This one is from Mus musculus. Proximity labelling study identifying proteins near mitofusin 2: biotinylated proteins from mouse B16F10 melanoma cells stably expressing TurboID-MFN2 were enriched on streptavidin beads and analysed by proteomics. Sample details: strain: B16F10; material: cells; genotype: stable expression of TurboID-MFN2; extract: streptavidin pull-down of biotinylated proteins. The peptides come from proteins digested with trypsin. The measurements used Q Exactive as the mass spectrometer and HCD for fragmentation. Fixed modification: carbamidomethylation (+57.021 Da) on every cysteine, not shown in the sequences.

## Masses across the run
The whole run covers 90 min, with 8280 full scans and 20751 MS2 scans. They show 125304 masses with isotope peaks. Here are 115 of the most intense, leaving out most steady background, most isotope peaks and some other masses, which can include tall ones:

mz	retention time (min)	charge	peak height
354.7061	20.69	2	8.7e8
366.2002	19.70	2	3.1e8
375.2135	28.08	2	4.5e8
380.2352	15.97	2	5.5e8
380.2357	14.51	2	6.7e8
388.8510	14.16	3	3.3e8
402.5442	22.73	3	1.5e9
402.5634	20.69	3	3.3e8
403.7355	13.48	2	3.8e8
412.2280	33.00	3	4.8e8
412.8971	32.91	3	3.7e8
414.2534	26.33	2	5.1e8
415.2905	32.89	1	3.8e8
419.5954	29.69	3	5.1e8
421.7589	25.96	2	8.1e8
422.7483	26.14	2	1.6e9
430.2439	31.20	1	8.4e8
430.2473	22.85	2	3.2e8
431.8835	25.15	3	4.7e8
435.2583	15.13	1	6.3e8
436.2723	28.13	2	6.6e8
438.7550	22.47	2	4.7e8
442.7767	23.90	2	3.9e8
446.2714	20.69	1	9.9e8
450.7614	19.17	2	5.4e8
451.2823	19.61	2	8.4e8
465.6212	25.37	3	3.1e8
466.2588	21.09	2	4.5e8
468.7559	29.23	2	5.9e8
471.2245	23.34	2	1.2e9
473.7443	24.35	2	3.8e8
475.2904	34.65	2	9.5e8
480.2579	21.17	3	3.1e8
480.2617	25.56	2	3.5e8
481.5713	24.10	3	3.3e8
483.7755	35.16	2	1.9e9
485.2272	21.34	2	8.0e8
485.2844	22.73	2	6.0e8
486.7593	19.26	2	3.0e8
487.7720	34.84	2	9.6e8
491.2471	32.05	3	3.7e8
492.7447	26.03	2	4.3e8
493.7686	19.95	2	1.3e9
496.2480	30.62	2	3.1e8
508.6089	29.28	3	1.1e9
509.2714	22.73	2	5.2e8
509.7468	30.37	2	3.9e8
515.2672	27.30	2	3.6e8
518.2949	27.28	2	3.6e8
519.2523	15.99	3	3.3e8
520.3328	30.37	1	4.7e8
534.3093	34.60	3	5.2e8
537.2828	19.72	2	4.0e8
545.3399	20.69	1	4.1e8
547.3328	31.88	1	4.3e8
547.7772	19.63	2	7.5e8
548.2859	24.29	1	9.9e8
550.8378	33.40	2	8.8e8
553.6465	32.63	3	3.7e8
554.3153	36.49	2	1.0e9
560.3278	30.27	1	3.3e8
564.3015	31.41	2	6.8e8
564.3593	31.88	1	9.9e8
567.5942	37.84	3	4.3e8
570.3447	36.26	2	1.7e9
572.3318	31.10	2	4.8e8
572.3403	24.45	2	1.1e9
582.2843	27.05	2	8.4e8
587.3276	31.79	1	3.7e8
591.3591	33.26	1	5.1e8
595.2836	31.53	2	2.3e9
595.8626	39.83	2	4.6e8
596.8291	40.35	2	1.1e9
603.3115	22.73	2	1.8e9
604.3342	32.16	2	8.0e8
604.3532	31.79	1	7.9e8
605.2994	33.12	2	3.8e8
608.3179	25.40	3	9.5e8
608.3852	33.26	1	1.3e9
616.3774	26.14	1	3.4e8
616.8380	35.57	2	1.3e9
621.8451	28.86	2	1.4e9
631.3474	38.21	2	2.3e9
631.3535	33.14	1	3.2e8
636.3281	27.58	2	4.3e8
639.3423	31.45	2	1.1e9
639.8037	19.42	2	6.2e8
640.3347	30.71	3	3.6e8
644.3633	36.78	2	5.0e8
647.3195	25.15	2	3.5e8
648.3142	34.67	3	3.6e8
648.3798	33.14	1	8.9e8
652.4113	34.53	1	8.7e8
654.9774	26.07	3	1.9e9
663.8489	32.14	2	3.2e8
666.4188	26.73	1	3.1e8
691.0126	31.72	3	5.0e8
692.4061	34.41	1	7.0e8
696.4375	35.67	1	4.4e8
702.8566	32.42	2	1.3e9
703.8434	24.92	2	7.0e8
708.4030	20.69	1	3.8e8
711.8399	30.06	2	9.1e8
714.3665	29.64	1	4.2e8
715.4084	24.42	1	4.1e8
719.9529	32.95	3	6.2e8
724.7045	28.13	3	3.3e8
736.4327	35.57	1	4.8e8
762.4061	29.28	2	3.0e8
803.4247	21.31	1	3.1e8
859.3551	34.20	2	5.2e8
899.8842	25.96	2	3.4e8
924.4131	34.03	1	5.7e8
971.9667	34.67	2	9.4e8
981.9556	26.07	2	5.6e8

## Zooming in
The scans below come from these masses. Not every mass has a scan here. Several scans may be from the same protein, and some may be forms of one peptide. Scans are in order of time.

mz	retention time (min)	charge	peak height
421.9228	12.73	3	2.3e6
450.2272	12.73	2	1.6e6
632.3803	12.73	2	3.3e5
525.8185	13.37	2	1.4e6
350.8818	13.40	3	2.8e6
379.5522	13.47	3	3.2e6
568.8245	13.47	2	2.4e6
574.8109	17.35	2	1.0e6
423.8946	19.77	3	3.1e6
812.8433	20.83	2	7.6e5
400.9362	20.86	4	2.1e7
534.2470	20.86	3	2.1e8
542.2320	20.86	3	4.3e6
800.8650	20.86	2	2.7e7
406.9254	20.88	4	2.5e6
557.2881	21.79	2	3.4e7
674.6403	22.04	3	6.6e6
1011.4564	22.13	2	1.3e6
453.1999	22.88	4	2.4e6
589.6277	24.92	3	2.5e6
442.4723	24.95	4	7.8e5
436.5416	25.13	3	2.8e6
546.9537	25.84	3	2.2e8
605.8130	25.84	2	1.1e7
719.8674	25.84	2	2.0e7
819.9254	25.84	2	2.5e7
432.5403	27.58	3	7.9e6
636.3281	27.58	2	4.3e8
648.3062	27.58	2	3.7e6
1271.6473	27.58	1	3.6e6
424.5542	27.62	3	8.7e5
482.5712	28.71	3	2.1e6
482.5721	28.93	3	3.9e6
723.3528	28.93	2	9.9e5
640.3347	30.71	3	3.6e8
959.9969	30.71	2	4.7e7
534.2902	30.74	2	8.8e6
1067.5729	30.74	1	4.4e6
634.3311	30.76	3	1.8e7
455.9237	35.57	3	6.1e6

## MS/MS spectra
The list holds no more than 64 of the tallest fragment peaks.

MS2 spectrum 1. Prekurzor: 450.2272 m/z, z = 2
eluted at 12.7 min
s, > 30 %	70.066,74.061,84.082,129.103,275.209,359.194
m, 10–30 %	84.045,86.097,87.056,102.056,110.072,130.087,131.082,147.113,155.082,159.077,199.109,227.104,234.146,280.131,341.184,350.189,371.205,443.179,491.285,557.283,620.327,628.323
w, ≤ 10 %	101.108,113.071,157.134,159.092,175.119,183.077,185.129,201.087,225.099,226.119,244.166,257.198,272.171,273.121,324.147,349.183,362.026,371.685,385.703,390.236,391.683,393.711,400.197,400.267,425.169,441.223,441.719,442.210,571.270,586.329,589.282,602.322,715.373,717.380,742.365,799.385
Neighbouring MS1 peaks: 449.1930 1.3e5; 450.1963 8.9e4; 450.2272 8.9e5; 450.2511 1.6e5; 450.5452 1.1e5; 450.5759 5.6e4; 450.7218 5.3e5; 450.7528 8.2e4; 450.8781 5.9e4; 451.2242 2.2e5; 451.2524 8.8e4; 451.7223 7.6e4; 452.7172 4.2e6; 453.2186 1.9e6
Ranking:
1. [Gln->pyro-Glu]-QAPETDKK (prob. 99%)
Protein: Protein LYRIC (Mtdh, Q80WJ7)
Peaks accounted for:
ion	m/z
y_1+	147.113
y_2+	275.209
y_3+	390.236
y_4+	491.285
y_5+	620.327
y_6+	717.380
y_6++	359.194
b_2+	183.077
b_3+	280.131
y_1-H2O+	129.103
y_1-NH3+	130.087
y_2-H2O+	257.198
y_5-H2O+	602.322
y_6-H2O++	350.189
y_7-H2O++	385.703
a_1+	84.045
a_2+	155.082
prec-H2O++	441.223
prec-NH3++	441.719
int(PE-CO)	199.109
int(PE)	227.104
int(PETD)	443.179
int(PETDK)	571.270
P immonium	70.066
T immonium	74.061
K-NH3 immonium	84.082
K immonium	101.108
E immonium	102.056

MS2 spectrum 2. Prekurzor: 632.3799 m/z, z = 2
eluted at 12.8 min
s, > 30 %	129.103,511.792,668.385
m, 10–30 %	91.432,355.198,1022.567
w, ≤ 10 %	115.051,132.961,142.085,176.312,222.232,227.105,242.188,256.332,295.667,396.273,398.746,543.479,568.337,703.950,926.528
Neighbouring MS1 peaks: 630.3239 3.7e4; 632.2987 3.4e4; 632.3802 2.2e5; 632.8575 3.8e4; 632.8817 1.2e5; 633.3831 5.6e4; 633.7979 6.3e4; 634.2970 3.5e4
Ranking:
1. KLPEKPKPNGR (prob. 90%)
Protein: Protein LYRIC (Mtdh, Q80WJ7)
Peaks accounted for:
ion	m/z
y_6+	668.385
y_7++	398.746
y_9+	1022.567
y_9++	511.792
y_10++	568.337
b_2+	242.188
int(PE)	227.105
int(PEK)	355.198

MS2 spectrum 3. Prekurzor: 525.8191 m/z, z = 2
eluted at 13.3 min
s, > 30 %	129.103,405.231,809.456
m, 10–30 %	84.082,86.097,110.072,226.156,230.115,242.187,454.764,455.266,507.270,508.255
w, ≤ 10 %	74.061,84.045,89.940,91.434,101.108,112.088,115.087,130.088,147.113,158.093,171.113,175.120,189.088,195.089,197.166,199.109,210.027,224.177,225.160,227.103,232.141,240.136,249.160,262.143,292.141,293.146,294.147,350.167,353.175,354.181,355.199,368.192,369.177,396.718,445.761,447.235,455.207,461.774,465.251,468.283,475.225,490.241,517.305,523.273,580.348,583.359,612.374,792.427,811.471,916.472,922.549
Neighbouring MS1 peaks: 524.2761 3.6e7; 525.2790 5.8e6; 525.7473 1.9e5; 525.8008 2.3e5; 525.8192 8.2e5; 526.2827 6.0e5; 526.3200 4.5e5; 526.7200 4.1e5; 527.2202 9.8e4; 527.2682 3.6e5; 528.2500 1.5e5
Compared with scan 2, this peptide measures about 213.12 Da lighter. Recurring here: that scan's b_2+. Moved by the same mass, divided by the ion's charge: that scan's y_6+ to 455.266 (y_4+ here), y_9+ to 809.456 (y_7+ here), y_9++ to 405.231 (y_7++ here), y_10++ to 461.774 (y_8++ here).
Ranking:
1. KLPEKPKPN (prob. 98%)
Protein: Protein LYRIC (Mtdh, Q80WJ7)
Peaks accounted for:
ion	m/z
y_2+	230.115
y_4+	455.266
y_5+	583.359
y_7+	809.456
y_7++	405.231
y_8++	461.774
b_2+	242.187
b_4+	468.283
y_7-NH3+	792.427
y_7-NH3++	396.718
b_2-H2O+	224.177
b_2-NH3+	225.160
a_1+	101.108
prec-NH3++	517.305
int(PEK)	355.199
int(PEKPK)	580.348
E-H2O immonium	84.045
K-NH3 immonium	84.082
L/I immonium	86.097

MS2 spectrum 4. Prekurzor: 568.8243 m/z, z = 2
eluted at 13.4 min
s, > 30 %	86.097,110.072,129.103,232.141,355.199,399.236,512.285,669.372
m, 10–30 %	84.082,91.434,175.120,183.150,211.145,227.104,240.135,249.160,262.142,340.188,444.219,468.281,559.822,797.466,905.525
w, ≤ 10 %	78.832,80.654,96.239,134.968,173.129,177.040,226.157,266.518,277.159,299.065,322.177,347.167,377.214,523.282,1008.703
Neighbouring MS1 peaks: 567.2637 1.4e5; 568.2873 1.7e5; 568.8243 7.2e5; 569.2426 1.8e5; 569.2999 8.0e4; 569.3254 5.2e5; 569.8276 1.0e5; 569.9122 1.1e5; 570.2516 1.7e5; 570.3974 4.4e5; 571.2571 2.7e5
Ranking:
1. LPEKPKPN[Deamidated]GR (prob. 99%)
Protein: Protein LYRIC (Mtdh, Q80WJ7)
Peaks accounted for:
ion	m/z
y_1+	175.120
y_2+	232.141
y_3+	347.167
y_4+	444.219
y_6+	669.372
y_7+	797.466
y_7++	399.236
y_9++	512.285
b_2+	211.145
b_3+	340.188
b_4+	468.281
b_3-H2O+	322.177
a_2+	183.150
prec-H2O++	559.822
int(KP)	226.157
int(PE)	227.104
int(PEK)	355.199
K-NH3 immonium	84.082
L/I immonium	86.097

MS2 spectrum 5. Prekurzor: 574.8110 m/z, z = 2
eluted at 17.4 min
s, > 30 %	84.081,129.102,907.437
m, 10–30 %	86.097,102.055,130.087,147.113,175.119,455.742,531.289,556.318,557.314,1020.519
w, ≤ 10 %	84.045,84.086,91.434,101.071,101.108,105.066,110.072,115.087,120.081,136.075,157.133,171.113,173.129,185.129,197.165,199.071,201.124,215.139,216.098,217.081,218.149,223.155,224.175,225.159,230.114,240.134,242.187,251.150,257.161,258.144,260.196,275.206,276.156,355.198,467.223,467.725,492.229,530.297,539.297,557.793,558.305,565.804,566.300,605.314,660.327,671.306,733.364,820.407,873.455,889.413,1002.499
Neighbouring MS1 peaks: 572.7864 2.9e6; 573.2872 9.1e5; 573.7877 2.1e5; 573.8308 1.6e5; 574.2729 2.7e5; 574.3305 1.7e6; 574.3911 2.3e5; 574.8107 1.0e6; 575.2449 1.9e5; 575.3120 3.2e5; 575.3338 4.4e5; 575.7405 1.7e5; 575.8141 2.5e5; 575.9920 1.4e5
Ranking:
1. KLSSQLSEEK (prob. 99%)
Protein: Protein LYRIC (Mtdh, Q80WJ7)
Peaks accounted for:
ion	m/z
y_1+	147.113
y_2+	276.156
y_4+	492.229
y_5+	605.314
y_6+	733.364
y_7+	820.407
y_8+	907.437
y_9+	1020.519
b_2+	242.187
b_9+	1002.499
y_1-H2O+	129.102
y_1-NH3+	130.087
y_2-H2O+	258.144
b_2-H2O+	224.175
b_2-NH3+	225.159
a_1+	101.108
prec-H2O++	565.804
prec-NH3++	566.300
E-H2O immonium	84.045
K-NH3 immonium	84.081
L/I immonium	86.097
Q immonium	101.071
E immonium	102.055

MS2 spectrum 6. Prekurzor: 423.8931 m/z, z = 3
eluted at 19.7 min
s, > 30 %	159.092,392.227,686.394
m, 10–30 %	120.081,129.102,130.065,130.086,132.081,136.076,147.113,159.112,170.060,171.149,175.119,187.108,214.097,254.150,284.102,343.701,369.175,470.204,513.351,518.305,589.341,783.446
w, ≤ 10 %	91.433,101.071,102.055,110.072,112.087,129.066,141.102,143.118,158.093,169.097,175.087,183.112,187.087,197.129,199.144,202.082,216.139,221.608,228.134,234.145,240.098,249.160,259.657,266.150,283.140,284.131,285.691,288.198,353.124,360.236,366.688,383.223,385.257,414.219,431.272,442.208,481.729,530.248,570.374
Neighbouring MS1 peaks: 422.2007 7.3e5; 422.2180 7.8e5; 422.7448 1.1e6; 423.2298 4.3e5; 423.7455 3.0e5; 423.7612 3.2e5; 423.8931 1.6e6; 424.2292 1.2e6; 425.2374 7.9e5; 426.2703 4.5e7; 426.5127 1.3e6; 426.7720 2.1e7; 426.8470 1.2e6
Ranking:
1. WNSVPPASAGKR (prob. 99%)
Protein: Protein LYRIC (Mtdh, Q80WJ7)
Peaks accounted for:
ion	m/z
y_1+	175.119
y_3+	360.236
y_4+	431.272
y_4++	216.139
y_5+	518.305
y_5++	259.657
y_6+	589.341
y_7+	686.394
y_7++	343.701
y_8+	783.446
y_8++	392.227
y_1-NH3+	158.093
y_8-H2O++	383.223
b_2-NH3+	284.102
b_4-NH3+	470.204
int(AG-CO)	101.071
int(AG)	129.066
int(PA-CO)	141.102
int(SV-CO)	159.112
int(PA)	169.097
int(SV)	187.108
int(VP)	197.129
int(NS)	202.082
int(PPA)	266.150
R-NH3 immonium	112.087
W immonium	159.092

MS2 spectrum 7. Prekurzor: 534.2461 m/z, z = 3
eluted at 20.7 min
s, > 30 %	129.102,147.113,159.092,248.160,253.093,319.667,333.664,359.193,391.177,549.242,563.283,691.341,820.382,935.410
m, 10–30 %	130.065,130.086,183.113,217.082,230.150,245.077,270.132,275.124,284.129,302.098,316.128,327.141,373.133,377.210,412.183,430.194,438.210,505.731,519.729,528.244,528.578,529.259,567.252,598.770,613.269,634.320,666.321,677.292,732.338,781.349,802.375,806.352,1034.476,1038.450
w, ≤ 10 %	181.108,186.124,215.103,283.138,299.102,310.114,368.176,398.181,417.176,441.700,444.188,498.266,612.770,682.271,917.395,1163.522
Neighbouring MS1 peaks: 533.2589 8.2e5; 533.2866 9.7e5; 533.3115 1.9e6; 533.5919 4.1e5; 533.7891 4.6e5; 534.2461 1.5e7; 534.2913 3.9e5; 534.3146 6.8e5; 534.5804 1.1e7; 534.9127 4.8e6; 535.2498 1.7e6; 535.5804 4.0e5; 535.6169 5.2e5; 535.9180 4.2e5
Ranking:
1. HDGKEVDEGAWETK (prob. 99%)
Protein: Protein LYRIC (Mtdh, Q80WJ7)
Peaks accounted for:
ion	m/z
y_1+	147.113
y_2+	248.160
y_4+	563.283
y_5+	634.320
y_6+	691.341
y_7+	820.382
y_8+	935.410
y_9+	1034.476
y_10+	1163.522
y_13++	732.338
b_2+	253.093
b_3+	310.114
b_4+	438.210
b_5+	567.252
b_5++	284.129
b_6+	666.321
b_6++	333.664
b_7+	781.349
b_7++	391.177
b_10+	1038.450
b_10++	519.729
b_11++	612.770
b_12++	677.292
y_1-H2O+	129.102
y_1-NH3+	130.086
y_2-H2O+	230.150
y_3-H2O+	359.193
y_7-H2O+	802.375
y_8-H2O+	917.395
b_5-H2O+	549.242
b_5-H2O++	275.124
prec-H2O+++	528.244
int(GK)	186.124
int(VD)	215.103
int(DE-CO)	217.082
int(DE)	245.077
int(DEG)	302.098
int(WE)	316.128
int(DEGA)	373.133
int(WET)	417.176
int(DGKE)	430.194
int(EGAW)	444.188
W immonium	159.092
prec-H2O+++ isotope	528.578
b_11++ isotope	613.269

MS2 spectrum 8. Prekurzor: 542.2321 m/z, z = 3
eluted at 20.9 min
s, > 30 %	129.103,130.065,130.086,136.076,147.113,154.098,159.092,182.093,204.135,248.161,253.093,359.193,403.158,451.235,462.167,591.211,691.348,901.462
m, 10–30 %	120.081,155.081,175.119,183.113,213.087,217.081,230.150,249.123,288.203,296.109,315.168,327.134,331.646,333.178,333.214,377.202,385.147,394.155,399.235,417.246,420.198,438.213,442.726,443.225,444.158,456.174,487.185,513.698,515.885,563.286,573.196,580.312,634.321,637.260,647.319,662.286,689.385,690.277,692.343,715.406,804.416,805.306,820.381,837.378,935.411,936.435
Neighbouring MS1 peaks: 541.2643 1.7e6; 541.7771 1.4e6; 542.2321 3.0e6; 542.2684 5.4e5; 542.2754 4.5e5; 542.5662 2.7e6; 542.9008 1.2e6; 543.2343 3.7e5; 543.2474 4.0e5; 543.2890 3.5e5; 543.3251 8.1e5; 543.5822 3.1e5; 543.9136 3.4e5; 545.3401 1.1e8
Relative to scan 7, the neutral mass is about 23.96 Da heavier. Shared peaks include that scan's b_4+, y_1+, y_2+, y_4+, y_5+, y_6+, y_7+ and y_8+. Shifted by that mass, divided by the ion's charge: that scan's b_5+ to 591.211, b_5++ to 296.109, b_6+ to 690.277, b_7+ to 805.306, b_7++ to 403.158.
Ranking:
1. HDGKEVDEGAWETK with an aluminium ion in place of three protons (+23.958 Da) (unlocalised) (prob. 90%)
Protein: Protein LYRIC (Mtdh, Q80WJ7)
Peaks accounted for:
ion	m/z
y_1+	147.113
y_2+	248.161
y_3+	377.202
y_4+	563.286
y_5+	634.321
y_6+	691.348
y_7+	820.381
y_8+	935.411
b_2+	253.093
b_4+	438.213
b_5+	591.211
b_5++	296.109
b_6+	690.277
b_7+	805.306
b_7++	403.158
y_1-H2O+	129.103
y_1-NH3+	130.086
y_2-H2O+	230.150
y_3-H2O+	359.193
b_4-H2O+	420.198
b_5-H2O+	573.196
b_7-H2O++	394.155
b_9-H2O++	487.185
a_6+	662.286
W immonium	159.092

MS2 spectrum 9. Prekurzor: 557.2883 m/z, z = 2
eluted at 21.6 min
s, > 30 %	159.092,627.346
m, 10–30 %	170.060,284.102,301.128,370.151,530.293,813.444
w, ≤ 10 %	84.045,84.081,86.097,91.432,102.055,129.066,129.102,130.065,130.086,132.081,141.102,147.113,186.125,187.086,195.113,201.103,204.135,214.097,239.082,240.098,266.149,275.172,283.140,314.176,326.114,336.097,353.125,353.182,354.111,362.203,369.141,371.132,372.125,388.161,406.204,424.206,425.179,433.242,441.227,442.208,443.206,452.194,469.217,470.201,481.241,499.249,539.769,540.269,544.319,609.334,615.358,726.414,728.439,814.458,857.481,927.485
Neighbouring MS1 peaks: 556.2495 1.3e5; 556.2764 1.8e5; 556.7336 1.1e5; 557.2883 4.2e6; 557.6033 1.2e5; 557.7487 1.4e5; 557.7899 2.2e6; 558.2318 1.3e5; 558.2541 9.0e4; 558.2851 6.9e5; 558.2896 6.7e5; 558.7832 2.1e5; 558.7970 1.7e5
Compared with scan 6, this peptide measures about 156.10 Da lighter. Moved by the same mass: scan 6's y_3+ to 204.135 (y_2+ here), y_4+ to 275.172 (y_3+ here), y_5+ to 362.203 (y_4+ here), y_6+ to 433.242 (y_5+ here), y_7+ to 530.293 (y_6+ here).
Ranking:
1. WNSVPPASAGK (prob. 99%)
Protein: Protein LYRIC (Mtdh, Q80WJ7)
Peaks accounted for:
ion	m/z
y_1+	147.113
y_2+	204.135
y_3+	275.172
y_4+	362.203
y_5+	433.242
y_6+	530.293
y_7+	627.346
y_7++	314.176
y_8+	726.414
y_9+	813.444
y_10+	927.485
b_2+	301.128
b_3+	388.161
y_1-H2O+	129.102
y_1-NH3+	130.086
y_2-H2O+	186.125
y_7-H2O+	609.334
b_2-NH3+	284.102
b_3-H2O+	370.151
b_3-NH3+	371.132
b_4-H2O+	469.217
b_4-NH3+	470.201
int(AG)	129.066
int(PP)	195.113
int(PPA)	266.149
int(PPAS)	353.182
int(PPASAG)	481.241
K-NH3 immonium	84.081
W immonium	159.092

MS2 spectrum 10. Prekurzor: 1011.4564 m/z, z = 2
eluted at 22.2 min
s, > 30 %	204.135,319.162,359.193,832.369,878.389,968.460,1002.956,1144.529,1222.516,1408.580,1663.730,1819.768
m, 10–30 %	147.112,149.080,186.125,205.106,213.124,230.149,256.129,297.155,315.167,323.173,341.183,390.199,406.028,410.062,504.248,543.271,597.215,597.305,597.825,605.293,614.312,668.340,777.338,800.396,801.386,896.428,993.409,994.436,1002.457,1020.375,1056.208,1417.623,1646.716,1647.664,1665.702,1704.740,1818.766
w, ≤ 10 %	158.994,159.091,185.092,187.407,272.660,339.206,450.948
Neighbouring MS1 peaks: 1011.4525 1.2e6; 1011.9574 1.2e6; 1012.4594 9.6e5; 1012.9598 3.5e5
Ranking:
1. KTEPSAWTQDTGDTNAN[Deamidated]GK (prob. 99%)
Protein: Protein LYRIC (Mtdh, Q80WJ7)
Peaks accounted for:
ion	m/z
y_1+	147.112
y_2+	204.135
y_3+	319.162
y_4+	390.199
y_5+	504.248
y_6+	605.293
y_8+	777.338
y_9+	878.389
y_10+	993.409
y_12+	1222.516
y_13+	1408.580
y_16+	1663.730
y_16++	832.369
b_2+	230.149
b_3+	359.193
b_5+	543.271
b_6+	614.312
b_7+	800.396
b_10+	1144.529
b_13+	1417.623
b_17+	1818.766
y_2-H2O+	186.125
y_16-NH3+	1646.716
b_2-NH3+	213.124
b_3-H2O+	341.183
prec-H2O++	1002.457
prec-NH3++	1002.956
int(PS)	185.092
int(PSA)	256.129
W immonium	159.091
b_17+ isotope	1819.768

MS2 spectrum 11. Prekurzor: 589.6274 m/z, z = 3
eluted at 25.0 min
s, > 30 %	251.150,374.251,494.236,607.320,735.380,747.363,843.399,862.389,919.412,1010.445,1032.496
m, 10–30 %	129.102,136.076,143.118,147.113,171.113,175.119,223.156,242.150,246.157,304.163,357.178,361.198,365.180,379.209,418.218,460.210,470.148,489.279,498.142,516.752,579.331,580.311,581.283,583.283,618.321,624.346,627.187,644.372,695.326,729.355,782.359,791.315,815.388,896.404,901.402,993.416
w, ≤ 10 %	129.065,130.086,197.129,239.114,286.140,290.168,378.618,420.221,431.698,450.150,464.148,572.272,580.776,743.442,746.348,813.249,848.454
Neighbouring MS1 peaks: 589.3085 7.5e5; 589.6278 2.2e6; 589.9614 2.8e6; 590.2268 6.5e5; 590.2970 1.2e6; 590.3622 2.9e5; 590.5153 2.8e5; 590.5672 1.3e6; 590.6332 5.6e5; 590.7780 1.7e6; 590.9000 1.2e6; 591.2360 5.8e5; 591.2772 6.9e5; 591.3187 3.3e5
Ranking:
1. HLQDLQLGDEEDARK (prob. 99%)
Protein: MKIAA0187 protein (Bms1, Q6ZQH0)
Peaks accounted for:
ion	m/z
y_1+	147.113
y_3+	374.251
y_4+	489.279
y_5+	618.321
y_6+	747.363
y_7+	862.389
y_7++	431.698
y_8+	919.412
y_8++	460.210
y_9+	1032.496
y_9++	516.752
y_10++	580.776
b_2+	251.150
b_3+	379.209
b_4+	494.236
b_5+	607.320
b_5++	304.163
b_6+	735.380
y_1-H2O+	129.102
y_1-NH3+	130.086
y_6-H2O+	729.355
y_6-H2O++	365.180
y_8-H2O+	901.402
y_10-NH3++	572.272
b_3-H2O+	361.198
a_2+	223.156
int(LG-CO)	143.118
int(LG)	171.113
int(LQ)	242.150
int(LGD)	286.140
int(LQD)	357.178

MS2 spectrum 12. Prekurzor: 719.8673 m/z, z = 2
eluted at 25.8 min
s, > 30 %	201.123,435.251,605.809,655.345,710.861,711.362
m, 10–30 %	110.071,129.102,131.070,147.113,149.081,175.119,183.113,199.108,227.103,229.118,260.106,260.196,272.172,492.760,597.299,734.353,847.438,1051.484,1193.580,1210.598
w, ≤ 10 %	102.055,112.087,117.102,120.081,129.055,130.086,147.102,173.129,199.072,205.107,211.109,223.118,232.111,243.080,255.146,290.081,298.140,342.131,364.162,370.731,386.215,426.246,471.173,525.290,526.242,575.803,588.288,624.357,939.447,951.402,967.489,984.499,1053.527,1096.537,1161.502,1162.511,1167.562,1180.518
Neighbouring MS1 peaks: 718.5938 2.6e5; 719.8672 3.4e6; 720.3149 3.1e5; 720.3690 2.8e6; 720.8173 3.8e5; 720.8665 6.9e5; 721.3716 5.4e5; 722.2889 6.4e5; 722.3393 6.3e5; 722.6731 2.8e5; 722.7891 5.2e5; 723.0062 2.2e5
Ranking:
1. EVPEDEVVRNPR (prob. 99%)
Protein: Protein LYRIC (Mtdh, Q80WJ7)
Peaks accounted for:
ion	m/z
y_1+	175.119
y_2+	272.172
y_3+	386.215
y_6++	370.731
y_7++	435.251
y_8++	492.760
y_10++	605.809
y_11++	655.345
b_2+	229.118
b_9+	1053.527
b_10+	1167.562
y_2-NH3+	255.146
y_4-NH3+	525.290
y_5-NH3+	624.357
y_7-H2O++	426.246
y_8-NH3+	967.489
y_9-NH3+	1096.537
y_10-NH3+	1193.580
y_10-NH3++	597.299
b_2-H2O+	211.109
a_1+	102.055
a_2+	201.123
prec-H2O++	710.861
prec-NH3++	711.362
int(PE-CO)	199.108
int(PE)	227.103
int(PED)	342.131
int(PEDE)	471.173
R-NH3 immonium	112.087

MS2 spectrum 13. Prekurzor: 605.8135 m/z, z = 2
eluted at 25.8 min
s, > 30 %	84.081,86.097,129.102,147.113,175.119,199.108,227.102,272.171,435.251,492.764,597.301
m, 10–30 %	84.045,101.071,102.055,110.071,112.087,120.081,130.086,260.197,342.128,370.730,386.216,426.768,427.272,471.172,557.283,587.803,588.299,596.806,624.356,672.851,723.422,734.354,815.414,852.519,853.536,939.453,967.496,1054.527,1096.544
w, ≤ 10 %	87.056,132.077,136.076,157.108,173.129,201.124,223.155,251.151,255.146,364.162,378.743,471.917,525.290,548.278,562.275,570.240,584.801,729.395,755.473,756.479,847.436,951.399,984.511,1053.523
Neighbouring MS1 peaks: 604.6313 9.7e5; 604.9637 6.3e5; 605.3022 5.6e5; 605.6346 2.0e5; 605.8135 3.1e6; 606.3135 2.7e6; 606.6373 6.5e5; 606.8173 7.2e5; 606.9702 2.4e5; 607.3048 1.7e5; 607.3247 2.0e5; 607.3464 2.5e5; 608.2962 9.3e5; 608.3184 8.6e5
Relative to scan 12, the neutral mass is about 228.11 Da lighter. The two peak together, so the shorter may have broken off the longer in the ion source. Recurring here: scan 12's y_1+, y_2+, y_3+, y_6++, y_7++ and y_8++. Shifted by that mass: that scan's b_10+ to 939.453 (b_8+ here).
Ranking:
1. PEDEVVRNPR (prob. 99%)
Protein: Protein LYRIC (Mtdh, Q80WJ7)
Peaks accounted for:
ion	m/z
y_1+	175.119
y_2+	272.171
y_3+	386.216
y_6++	370.730
y_7++	435.251
y_8++	492.764
y_9++	557.283
b_2+	227.102
b_3+	342.128
b_4+	471.172
b_5+	570.240
b_8+	939.453
y_1-H2O+	157.108
y_2-NH3+	255.146
y_4-NH3+	525.290
y_5-NH3+	624.356
y_6-NH3+	723.422
y_8-NH3+	967.496
y_9-NH3+	1096.544
y_9-H2O++	548.278
a_2+	199.108
prec-H2O++	596.806
prec-NH3++	597.301
E-H2O immonium	84.045
N immonium	87.056
E immonium	102.055
R-NH3 immonium	112.087

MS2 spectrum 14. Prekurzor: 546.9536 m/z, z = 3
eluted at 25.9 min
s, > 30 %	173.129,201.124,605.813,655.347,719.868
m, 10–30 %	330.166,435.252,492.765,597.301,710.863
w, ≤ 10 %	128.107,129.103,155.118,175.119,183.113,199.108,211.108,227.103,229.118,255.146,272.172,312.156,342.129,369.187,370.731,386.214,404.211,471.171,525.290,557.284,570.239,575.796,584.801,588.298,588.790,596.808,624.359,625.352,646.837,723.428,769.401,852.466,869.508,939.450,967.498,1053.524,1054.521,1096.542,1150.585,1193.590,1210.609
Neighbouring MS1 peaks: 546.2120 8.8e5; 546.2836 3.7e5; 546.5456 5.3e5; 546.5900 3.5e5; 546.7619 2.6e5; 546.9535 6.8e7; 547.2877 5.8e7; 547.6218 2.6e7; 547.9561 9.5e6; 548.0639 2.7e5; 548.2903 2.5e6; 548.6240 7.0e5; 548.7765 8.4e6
Relative to scan 12, this peptide measures about 200.12 Da heavier. The two peak together, so the shorter may have broken off the longer in the ion source. Shared peaks include scan 12's y_1+, y_2+, y_3+, y_6++, y_7++, y_8++, y_10++ and y_11++.
Ranking:
1. TVEVPEDEVVRNPR (prob. 99%)
Protein: Protein LYRIC (Mtdh, Q80WJ7)
Peaks accounted for:
ion	m/z
y_1+	175.119
y_2+	272.172
y_3+	386.214
y_6++	370.731
y_7++	435.252
y_8++	492.765
y_9++	557.284
y_10+	1210.609
y_10++	605.813
y_11++	655.347
y_12++	719.868
y_13++	769.401
b_2+	201.124
b_3+	330.166
y_2-NH3+	255.146
y_3-NH3+	369.187
y_4-NH3+	525.290
y_5-NH3+	624.359
y_6-NH3+	723.428
y_7-NH3+	852.466
y_8-NH3+	967.498
y_9-NH3+	1096.542
y_10-NH3+	1193.590
y_10-H2O++	596.808
y_10-NH3++	597.301
y_11-NH3++	646.837
y_12-H2O++	710.863
b_2-H2O+	183.113
b_3-H2O+	312.156
a_2+	173.129
int(PE-CO)	199.108
int(VE-H2O)	211.108
int(PE)	227.103
int(VE)	229.118
int(PED)	342.129
int(PEDE)	471.171
int(PEDEV)	570.239

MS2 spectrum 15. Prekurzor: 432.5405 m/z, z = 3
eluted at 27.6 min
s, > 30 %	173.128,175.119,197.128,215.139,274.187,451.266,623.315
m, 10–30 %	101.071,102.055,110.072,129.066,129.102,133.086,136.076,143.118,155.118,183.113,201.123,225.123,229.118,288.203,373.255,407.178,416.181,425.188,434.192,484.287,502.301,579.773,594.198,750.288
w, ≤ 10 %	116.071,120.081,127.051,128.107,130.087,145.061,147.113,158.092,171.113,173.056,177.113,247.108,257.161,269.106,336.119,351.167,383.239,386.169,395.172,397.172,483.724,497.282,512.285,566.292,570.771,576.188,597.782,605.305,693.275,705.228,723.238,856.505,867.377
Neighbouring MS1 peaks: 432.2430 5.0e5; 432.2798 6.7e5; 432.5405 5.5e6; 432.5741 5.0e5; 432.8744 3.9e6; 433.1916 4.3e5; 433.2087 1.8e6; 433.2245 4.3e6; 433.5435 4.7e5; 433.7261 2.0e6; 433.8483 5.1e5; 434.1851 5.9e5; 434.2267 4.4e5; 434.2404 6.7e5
Compared with scan 14, the neutral mass is about 343.24 Da lighter. Recurring here: scan 14's b_2+ and y_1+. Moved by the same mass, divided by the ion's charge: that scan's y_10+ to 867.377 (y_7+ here), y_10++ to 434.192 (y_7++ here), y_11++ to 483.724 (y_8++ here), y_13++ to 597.782 (y_10++ here).
Ranking:
1. TVEVPEDEVVR and an aluminium ion in place of three protons (+23.958 Da), position not fixed by the fragments (prob. 90%)
Protein: Protein LYRIC (Mtdh, Q80WJ7)
Peaks accounted for:
ion	m/z
y_1+	175.119
y_2+	274.187
y_3+	373.255
y_4+	502.301
y_7+	867.377
y_7++	434.192
y_8++	483.724
y_10++	597.782
b_2+	201.123
y_1-NH3+	158.092
y_2-NH3+	257.161
y_4-H2O+	484.287
y_7-H2O++	425.188
b_2-H2O+	183.113
a_2+	173.128
int(PE[Cation:Al]DEV)	594.198
E immonium	102.055

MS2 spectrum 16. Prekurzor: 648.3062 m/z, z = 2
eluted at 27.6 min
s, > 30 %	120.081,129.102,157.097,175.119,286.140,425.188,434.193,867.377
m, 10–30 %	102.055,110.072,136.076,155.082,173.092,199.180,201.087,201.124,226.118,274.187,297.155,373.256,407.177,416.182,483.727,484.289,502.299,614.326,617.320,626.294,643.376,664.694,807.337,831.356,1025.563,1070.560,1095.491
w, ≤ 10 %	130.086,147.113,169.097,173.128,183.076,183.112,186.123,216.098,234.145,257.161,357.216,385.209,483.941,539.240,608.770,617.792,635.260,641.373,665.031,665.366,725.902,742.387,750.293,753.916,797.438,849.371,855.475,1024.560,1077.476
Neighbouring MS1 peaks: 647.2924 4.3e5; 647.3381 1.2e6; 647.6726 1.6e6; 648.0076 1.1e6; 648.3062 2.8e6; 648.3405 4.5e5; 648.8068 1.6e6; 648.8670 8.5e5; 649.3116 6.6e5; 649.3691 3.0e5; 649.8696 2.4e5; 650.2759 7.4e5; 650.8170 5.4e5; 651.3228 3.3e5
Same neutral mass as scan 15, at another charge and at about the same time. The peaks in common include that scan's b_2+, y_1+, y_2+, y_3+, y_4+, y_7+, y_7++ and y_8++.
Ranking:
1. TVEVPEDEVVR with an aluminium ion in place of three protons (+23.958 Da); the site is not settled (prob. 90%)
Protein: Protein LYRIC (Mtdh, Q80WJ7)
Peaks accounted for:
ion	m/z
y_1+	175.119
y_2+	274.187
y_3+	373.256
y_4+	502.299
y_5+	617.320
y_7+	867.377
y_7++	434.193
y_8++	483.727
y_9+	1095.491
b_2+	201.124
y_2-NH3+	257.161
y_4-H2O+	484.289
y_7-H2O+	849.371
y_7-H2O++	425.188
y_9-H2O+	1077.476
y_9-H2O++	539.240
b_2-H2O+	183.112
a_2+	173.128
E immonium	102.055

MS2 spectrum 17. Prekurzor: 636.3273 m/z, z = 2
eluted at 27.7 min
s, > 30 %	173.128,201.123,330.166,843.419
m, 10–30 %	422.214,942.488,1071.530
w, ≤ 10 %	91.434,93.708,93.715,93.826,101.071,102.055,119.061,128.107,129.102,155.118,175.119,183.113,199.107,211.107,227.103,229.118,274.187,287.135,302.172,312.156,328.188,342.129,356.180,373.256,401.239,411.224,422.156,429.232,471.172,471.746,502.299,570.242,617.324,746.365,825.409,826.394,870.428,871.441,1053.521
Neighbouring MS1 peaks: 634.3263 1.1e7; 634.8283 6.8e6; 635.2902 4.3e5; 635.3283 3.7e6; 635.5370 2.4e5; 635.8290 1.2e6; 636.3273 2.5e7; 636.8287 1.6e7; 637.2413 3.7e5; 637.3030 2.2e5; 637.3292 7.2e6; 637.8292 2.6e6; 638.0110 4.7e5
Relative to scan 16, the neutral mass is about 23.96 Da lighter. Shared peaks include that scan's b_2+, y_1+, y_2+, y_3+, y_4+ and y_5+. Moved by the same mass, divided by the ion's charge: scan 16's y_7+ to 843.419, y_7++ to 422.214, y_8++ to 471.746, y_9+ to 1071.530.
Ranking:
1. TVEVPEDEVVR (prob. 99%)
Protein: Protein LYRIC (Mtdh, Q80WJ7)
Peaks accounted for:
ion	m/z
y_1+	175.119
y_2+	274.187
y_3+	373.256
y_4+	502.299
y_5+	617.324
y_6+	746.365
y_7+	843.419
y_7++	422.214
y_8+	942.488
y_8++	471.746
y_9+	1071.530
b_2+	201.123
b_3+	330.166
b_4+	429.232
y_7-H2O+	825.409
y_7-NH3+	826.394
y_9-H2O+	1053.521
b_2-H2O+	183.113
b_3-H2O+	312.156
b_4-H2O+	411.224
a_2+	173.128
a_3+	302.172
a_4+	401.239
int(PE-CO)	199.107
int(VE-H2O)	211.107
int(PE)	227.103
int(VE)	229.118
int(VEV)	328.188
int(PED)	342.129
int(PEDE)	471.172
int(PEDEV)	570.242
E immonium	102.055

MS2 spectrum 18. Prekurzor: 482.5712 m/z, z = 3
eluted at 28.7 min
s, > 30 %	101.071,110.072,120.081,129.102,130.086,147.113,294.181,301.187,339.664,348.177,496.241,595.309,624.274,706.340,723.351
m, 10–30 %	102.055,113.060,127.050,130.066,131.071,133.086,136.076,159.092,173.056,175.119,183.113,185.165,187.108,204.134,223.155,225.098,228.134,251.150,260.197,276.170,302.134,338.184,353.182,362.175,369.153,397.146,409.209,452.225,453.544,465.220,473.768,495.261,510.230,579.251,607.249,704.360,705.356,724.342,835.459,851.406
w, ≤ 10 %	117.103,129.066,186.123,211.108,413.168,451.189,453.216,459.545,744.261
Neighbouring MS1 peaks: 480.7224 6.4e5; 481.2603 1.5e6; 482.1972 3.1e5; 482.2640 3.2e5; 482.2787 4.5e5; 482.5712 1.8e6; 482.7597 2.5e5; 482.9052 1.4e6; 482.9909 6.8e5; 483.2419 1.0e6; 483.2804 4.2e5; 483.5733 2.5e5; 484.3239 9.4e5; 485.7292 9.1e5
Ranking:
1. GDSHLNVQVSN[Deamidated]FK (prob. 99%)
Protein: Protein LYRIC (Mtdh, Q80WJ7)
Peaks accounted for:
ion	m/z
y_1+	147.113
y_2+	294.181
y_3+	409.209
y_4+	496.241
y_5+	595.309
b_2+	173.056
b_4+	397.146
b_5+	510.230
b_6+	624.274
b_7++	362.175
b_8+	851.406
y_1-H2O+	129.102
y_1-NH3+	130.086
y_2-H2O+	276.170
y_6-H2O+	705.356
y_6-NH3+	706.340
y_6-H2O++	353.182
b_6-NH3+	607.249
a_4+	369.153
prec++	723.351
int(VS)	187.108
int(HL-CO)	223.155
int(SH)	225.098
int(LN)	228.134
int(HL)	251.150
int(VSN[Deamidated])	302.134
int(SHL)	338.184
int(SHLN)	452.225
Q immonium	101.071
H immonium	110.072
F immonium	120.081

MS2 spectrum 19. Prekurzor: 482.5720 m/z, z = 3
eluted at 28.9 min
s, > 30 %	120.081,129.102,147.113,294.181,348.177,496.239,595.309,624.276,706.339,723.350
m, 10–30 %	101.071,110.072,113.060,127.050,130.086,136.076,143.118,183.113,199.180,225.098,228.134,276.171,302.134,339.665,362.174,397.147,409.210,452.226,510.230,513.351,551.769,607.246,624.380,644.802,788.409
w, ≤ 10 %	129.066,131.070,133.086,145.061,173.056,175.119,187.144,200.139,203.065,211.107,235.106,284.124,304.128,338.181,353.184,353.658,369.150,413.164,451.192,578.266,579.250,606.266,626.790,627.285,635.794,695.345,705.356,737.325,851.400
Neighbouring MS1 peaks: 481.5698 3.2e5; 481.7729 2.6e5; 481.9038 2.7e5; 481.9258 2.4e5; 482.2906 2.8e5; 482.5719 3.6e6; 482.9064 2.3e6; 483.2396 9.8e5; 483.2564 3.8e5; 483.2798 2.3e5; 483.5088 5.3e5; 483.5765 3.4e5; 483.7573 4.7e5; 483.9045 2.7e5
The same precursor as scan 18 and at about the same time. Recurring here: that scan's b_6+, b_7++, b_8+, y_1+, y_2+, y_3+, y_4+ and y_5+.
Ranking:
1. GDSHLNVQVSN[Deamidated]FK (prob. 99%)
Protein: Protein LYRIC (Mtdh, Q80WJ7)
Peaks accounted for:
ion	m/z
y_1+	147.113
y_2+	294.181
y_3+	409.210
y_4+	496.239
y_5+	595.309
b_2+	173.056
b_4+	397.147
b_5+	510.230
b_6+	624.276
b_7++	362.174
b_8+	851.400
y_1-H2O+	129.102
y_1-NH3+	130.086
y_2-H2O+	276.171
y_6-H2O+	705.356
y_6-NH3+	706.339
y_6-H2O++	353.184
b_6-H2O+	606.266
b_6-NH3+	607.246
b_6-NH3++	304.128
b_7-NH3++	353.658
a_2+	145.061
a_4+	369.150
prec++	723.350
int(LN-CO)	200.139
int(DS)	203.065
int(SH)	225.098
int(LN)	228.134
int(VSN[Deamidated]-H2O)	284.124
int(VSN[Deamidated])	302.134
int(SHL)	338.181
int(SHLN)	452.226
Q immonium	101.071
H immonium	110.072
F immonium	120.081

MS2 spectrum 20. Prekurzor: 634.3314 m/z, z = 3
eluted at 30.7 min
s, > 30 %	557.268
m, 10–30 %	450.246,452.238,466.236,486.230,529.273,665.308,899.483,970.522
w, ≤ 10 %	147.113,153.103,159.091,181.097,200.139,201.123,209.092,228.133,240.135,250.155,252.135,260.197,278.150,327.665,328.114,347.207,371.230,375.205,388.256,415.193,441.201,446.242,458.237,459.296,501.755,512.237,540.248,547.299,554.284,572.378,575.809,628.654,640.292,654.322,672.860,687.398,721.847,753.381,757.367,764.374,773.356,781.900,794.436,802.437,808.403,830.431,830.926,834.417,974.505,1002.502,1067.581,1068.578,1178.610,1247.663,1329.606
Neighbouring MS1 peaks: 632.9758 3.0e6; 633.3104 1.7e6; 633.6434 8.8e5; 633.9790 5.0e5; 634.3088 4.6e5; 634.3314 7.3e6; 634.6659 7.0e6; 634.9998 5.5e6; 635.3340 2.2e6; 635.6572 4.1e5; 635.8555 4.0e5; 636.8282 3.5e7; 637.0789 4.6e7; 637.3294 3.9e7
Ranking:
1. REEAAPPT[Dehydrated]PAPDDLAQLK (prob. 90%)
Protein: Protein LYRIC (Mtdh, Q80WJ7)
Peaks accounted for:
ion	m/z
y_1+	147.113
y_2+	260.197
y_3+	388.256
y_4+	459.296
y_5+	572.378
y_6+	687.398
y_7+	802.437
y_8+	899.483
y_8++	450.246
y_9+	970.522
y_10+	1067.581
y_11++	575.809
y_12+	1247.663
y_13++	672.860
b_3+	415.193
b_4+	486.230
b_5+	557.268
b_6+	654.322
b_6++	327.665
b_8+	834.417
b_9++	466.236
b_10+	1002.502
b_10++	501.755
b_13+	1329.606
b_13++	665.308
b_14++	721.847
b_15++	757.367
y_3-NH3+	371.230
b_5-NH3+	540.248
a_4+	458.237
a_5+	529.273
a_10+	974.505
prec-NH3+++	628.654
int(PT[Dehydrated]-CO)	153.103
int(PT[Dehydrated])	181.097
int(AAP)	240.135
int(T[Dehydrated]PA)	252.135
int(PPT[Dehydrated])	278.150
int(PDD)	328.114
int(PPT[Dehydrated]P)	375.205
int(PDDL)	441.201
int(PPT[Dehydrated]PA)	446.242
int(PDDLA)	512.237
int(PDDLAQ)	640.292
y_10+ isotope	1068.578

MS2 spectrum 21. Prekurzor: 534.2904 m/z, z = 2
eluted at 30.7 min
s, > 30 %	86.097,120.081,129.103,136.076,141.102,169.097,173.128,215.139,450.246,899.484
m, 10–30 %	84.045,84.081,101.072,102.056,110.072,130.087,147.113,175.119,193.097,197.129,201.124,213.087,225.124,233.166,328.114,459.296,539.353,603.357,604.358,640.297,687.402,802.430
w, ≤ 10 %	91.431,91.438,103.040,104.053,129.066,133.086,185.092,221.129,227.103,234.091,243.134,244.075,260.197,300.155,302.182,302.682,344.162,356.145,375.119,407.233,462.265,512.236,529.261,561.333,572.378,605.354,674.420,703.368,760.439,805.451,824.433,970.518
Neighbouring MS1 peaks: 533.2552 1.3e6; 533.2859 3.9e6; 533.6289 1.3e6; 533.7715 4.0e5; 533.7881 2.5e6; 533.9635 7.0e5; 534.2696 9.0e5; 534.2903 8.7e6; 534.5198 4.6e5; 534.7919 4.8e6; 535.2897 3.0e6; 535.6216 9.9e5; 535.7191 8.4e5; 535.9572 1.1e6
Compared with scan 20, this peptide measures about 833.41 Da lighter. The two peak together, so the shorter may have broken off the longer in the ion source. The peaks in common include scan 20's y_2+, y_4+, y_5+, y_6+, y_7+, y_8+, y_8++ and y_9+. Shifted by that mass: that scan's b_10+ to 169.097 (b_2+ here).
Ranking:
1. PAPDDLAQLK (prob. 99%)
Protein: Protein LYRIC (Mtdh, Q80WJ7)
Peaks accounted for:
ion	m/z
y_1+	147.113
y_2+	260.197
y_4+	459.296
y_5+	572.378
y_6+	687.402
y_7+	802.430
y_8+	899.484
y_8++	450.246
y_9+	970.518
b_2+	169.097
y_1-H2O+	129.103
y_1-NH3+	130.087
a_2+	141.102
int(PD-CO)	185.092
int(PD)	213.087
int(DLA)	300.155
int(PDD)	328.114
int(PDDLA)	512.236
int(PDDLAQ)	640.297
Q-NH3 immonium	84.045
K-NH3 immonium	84.081
L/I immonium	86.097
Q immonium	101.072

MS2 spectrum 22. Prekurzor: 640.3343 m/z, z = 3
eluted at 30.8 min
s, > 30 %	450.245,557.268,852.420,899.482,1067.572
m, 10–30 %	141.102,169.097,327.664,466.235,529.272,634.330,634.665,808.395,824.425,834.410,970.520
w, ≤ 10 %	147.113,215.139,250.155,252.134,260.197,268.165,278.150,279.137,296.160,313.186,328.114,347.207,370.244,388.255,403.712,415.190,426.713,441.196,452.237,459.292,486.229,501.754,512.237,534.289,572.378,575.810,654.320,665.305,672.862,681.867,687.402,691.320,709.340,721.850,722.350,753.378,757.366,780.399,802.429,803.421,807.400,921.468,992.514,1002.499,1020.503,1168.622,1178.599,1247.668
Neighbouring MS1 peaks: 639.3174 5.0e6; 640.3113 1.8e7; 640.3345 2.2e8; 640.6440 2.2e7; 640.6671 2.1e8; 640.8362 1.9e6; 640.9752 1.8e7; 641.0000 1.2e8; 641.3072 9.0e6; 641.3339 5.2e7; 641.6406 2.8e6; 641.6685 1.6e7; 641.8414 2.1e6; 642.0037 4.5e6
Relative to scan 20, the neutral mass is about 18.01 Da heavier. The peaks in common include that scan's y_4+, y_5+, y_6+, y_7+, y_8+, y_8++, y_9+ and y_10+. Shifted by that mass, divided by the ion's charge: scan 20's b_8+ to 852.420, b_10+ to 1020.503, y_13++ to 681.867.
Ranking:
1. REEAAPPTPAPDDLAQLK (prob. 99%)
Protein: Protein LYRIC (Mtdh, Q80WJ7)
Peaks accounted for:
ion	m/z
y_1+	147.113
y_2+	260.197
y_3+	388.255
y_4+	459.292
y_5+	572.378
y_6+	687.402
y_7+	802.429
y_8+	899.482
y_8++	450.245
y_9+	970.520
y_10+	1067.572
y_10++	534.289
y_11+	1168.622
y_13++	681.867
b_3+	415.190
b_4+	486.229
b_5+	557.268
b_5++	279.137
b_6+	654.320
b_6++	327.664
b_8+	852.420
b_8++	426.713
b_10+	1020.503
y_3-H2O+	370.244
y_11-H2O++	575.810
y_12-H2O+	1247.668
y_13-H2O++	672.862
b_8-H2O+	834.410
b_9-H2O++	466.235
b_10-H2O+	1002.499
b_10-H2O++	501.754
b_13-H2O++	665.305
b_14-H2O++	721.850
b_15-H2O++	757.366
a_5+	529.272
a_8+	824.425
a_10+	992.514
prec-H2O+++	634.330
int(AP-CO)	141.102
int(AP)	169.097
int(PPT-H2O)	278.150
int(PPT)	296.160
int(LAQ)	313.186
int(PDD)	328.114
int(PDDL)	441.196
int(PDDLA)	512.237
prec-H2O+++ isotope	634.665
b_14-H2O++ isotope	722.350

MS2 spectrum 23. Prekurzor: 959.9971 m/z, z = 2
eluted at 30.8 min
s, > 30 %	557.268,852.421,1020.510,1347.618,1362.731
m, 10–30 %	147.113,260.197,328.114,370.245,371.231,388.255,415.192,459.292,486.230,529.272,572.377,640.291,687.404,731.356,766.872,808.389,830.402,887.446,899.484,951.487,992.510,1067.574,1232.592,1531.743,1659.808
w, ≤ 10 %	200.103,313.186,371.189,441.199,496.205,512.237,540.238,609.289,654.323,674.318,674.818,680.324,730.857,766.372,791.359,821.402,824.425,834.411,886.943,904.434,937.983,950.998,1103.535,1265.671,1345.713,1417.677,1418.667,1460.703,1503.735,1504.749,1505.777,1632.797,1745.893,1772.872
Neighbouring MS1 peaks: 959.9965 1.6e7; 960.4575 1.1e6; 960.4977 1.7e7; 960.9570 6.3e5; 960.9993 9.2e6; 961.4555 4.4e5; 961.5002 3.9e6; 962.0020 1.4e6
Same neutral mass as scan 22, in a different charge state and at about the same time. Shared peaks include scan 22's y_1+, y_2+, y_3+, y_4+, y_5+, y_6+, y_8+ and y_10+.
Ranking:
1. REEAAPPTPAPDDLAQLK (prob. 99%)
Protein: Protein LYRIC (Mtdh, Q80WJ7)
Peaks accounted for:
ion	m/z
y_1+	147.113
y_2+	260.197
y_3+	388.255
y_4+	459.292
y_5+	572.377
y_6+	687.404
y_8+	899.484
y_10+	1067.574
y_12+	1265.671
y_13+	1362.731
b_3+	415.192
b_4+	486.230
b_5+	557.268
b_6+	654.323
b_8+	852.421
b_10+	1020.510
b_12+	1232.592
b_13+	1347.618
b_13++	674.318
b_14+	1460.703
b_14++	730.857
b_15+	1531.743
b_15++	766.372
b_16+	1659.808
b_16++	830.402
b_17+	1772.872
b_17++	886.943
y_3-H2O+	370.245
y_3-NH3+	371.231
b_5-NH3+	540.238
b_8-H2O+	834.411
b_16-H2O++	821.402
a_5+	529.272
a_8+	824.425
a_10+	992.510
a_15+	1503.735
prec-H2O++	950.998
prec-NH3++	951.487
int(AQ)	200.103
int(LAQ)	313.186
int(PDD)	328.114
int(PDDL)	441.199
int(PAPDD)	496.205
int(PDDLA)	512.237
int(PAPDDL)	609.289
int(PDDLAQ)	640.291
b_13++ isotope	674.818
b_14++ isotope	731.356
b_15++ isotope	766.872
b_17++ isotope	887.446
a_15+ isotope	1504.749

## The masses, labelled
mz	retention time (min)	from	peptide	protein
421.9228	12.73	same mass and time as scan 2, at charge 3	KLPEKPKPNGR	Mtdh
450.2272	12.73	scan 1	[Gln->pyro-Glu]-QAPETDKK	Mtdh
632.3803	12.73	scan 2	KLPEKPKPNGR	Mtdh
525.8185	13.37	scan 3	KLPEKPKPN	Mtdh
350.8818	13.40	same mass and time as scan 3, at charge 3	KLPEKPKPN	Mtdh
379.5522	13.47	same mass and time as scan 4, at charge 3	LPEKPKPN[Deamidated]GR	Mtdh
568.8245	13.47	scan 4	LPEKPKPN[Deamidated]GR	Mtdh
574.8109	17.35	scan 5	KLSSQLSEEK	Mtdh
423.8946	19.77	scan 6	WNSVPPASAGKR	Mtdh
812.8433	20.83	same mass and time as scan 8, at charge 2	HDGKEVDEGAWETK and an aluminium ion in place of three protons (+23.958 Da), position not fixed by the fragments	Mtdh
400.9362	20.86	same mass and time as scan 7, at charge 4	HDGKEVDEGAWETK	Mtdh
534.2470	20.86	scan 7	HDGKEVDEGAWETK	Mtdh
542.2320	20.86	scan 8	HDGKEVDEGAWETK with an aluminium ion in place of three protons (+23.958 Da) (unlocalised)	Mtdh
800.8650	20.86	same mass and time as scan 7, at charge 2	HDGKEVDEGAWETK	Mtdh
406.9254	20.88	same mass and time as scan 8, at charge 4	HDGKEVDEGAWETK, carrying an aluminium ion in place of three protons (+23.958 Da) at an undetermined site	Mtdh
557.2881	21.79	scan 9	WNSVPPASAGK	Mtdh
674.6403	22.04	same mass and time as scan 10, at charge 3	KTEPSAWTQDTGDTNAN[Deamidated]GK	Mtdh
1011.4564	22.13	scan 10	KTEPSAWTQDTGDTNAN[Deamidated]GK	Mtdh
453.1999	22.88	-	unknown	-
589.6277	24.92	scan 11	HLQDLQLGDEEDARK	Bms1
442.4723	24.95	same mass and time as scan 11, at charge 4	HLQDLQLGDEEDARK	Bms1
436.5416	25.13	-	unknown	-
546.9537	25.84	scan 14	TVEVPEDEVVRNPR	Mtdh
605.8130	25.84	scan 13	PEDEVVRNPR	Mtdh
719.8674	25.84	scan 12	EVPEDEVVRNPR	Mtdh
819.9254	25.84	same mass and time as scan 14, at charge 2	TVEVPEDEVVRNPR	Mtdh
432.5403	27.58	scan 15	TVEVPEDEVVR + an aluminium ion in place of three protons (+23.958 Da) (site open)	Mtdh
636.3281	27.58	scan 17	TVEVPEDEVVR	Mtdh
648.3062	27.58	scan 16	TVEVPEDEVVR + an aluminium ion in place of three protons (+23.958 Da) (site open)	Mtdh
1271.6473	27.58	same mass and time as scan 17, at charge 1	TVEVPEDEVVR	Mtdh
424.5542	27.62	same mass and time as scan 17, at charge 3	TVEVPEDEVVR	Mtdh
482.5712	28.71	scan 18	GDSHLNVQVSN[Deamidated]FK	Mtdh
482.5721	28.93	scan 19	GDSHLNVQVSN[Deamidated]FK	Mtdh
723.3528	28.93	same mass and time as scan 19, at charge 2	GDSHLNVQVSN[Deamidated]FK	Mtdh
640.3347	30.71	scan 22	REEAAPPTPAPDDLAQLK	Mtdh
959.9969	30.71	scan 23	REEAAPPTPAPDDLAQLK	Mtdh
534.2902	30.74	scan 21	PAPDDLAQLK	Mtdh
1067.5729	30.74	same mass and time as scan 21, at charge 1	PAPDDLAQLK	Mtdh
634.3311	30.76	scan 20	REEAAPPT[Dehydrated]PAPDDLAQLK	Mtdh
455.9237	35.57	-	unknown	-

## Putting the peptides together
- Scans 1, 2, 3, 4, 5, 6, 7, 8, 9, 10, 12, 13, 14, 15, 16, 17, 18, 19, 20, 21, 22 and 23: 16 peptides of Protein LYRIC (Mtdh, Q80WJ7). These scans cover residues 89-106, 120-144, 150-157, 181-194, 248-260 and 291-331 of its 579 residues.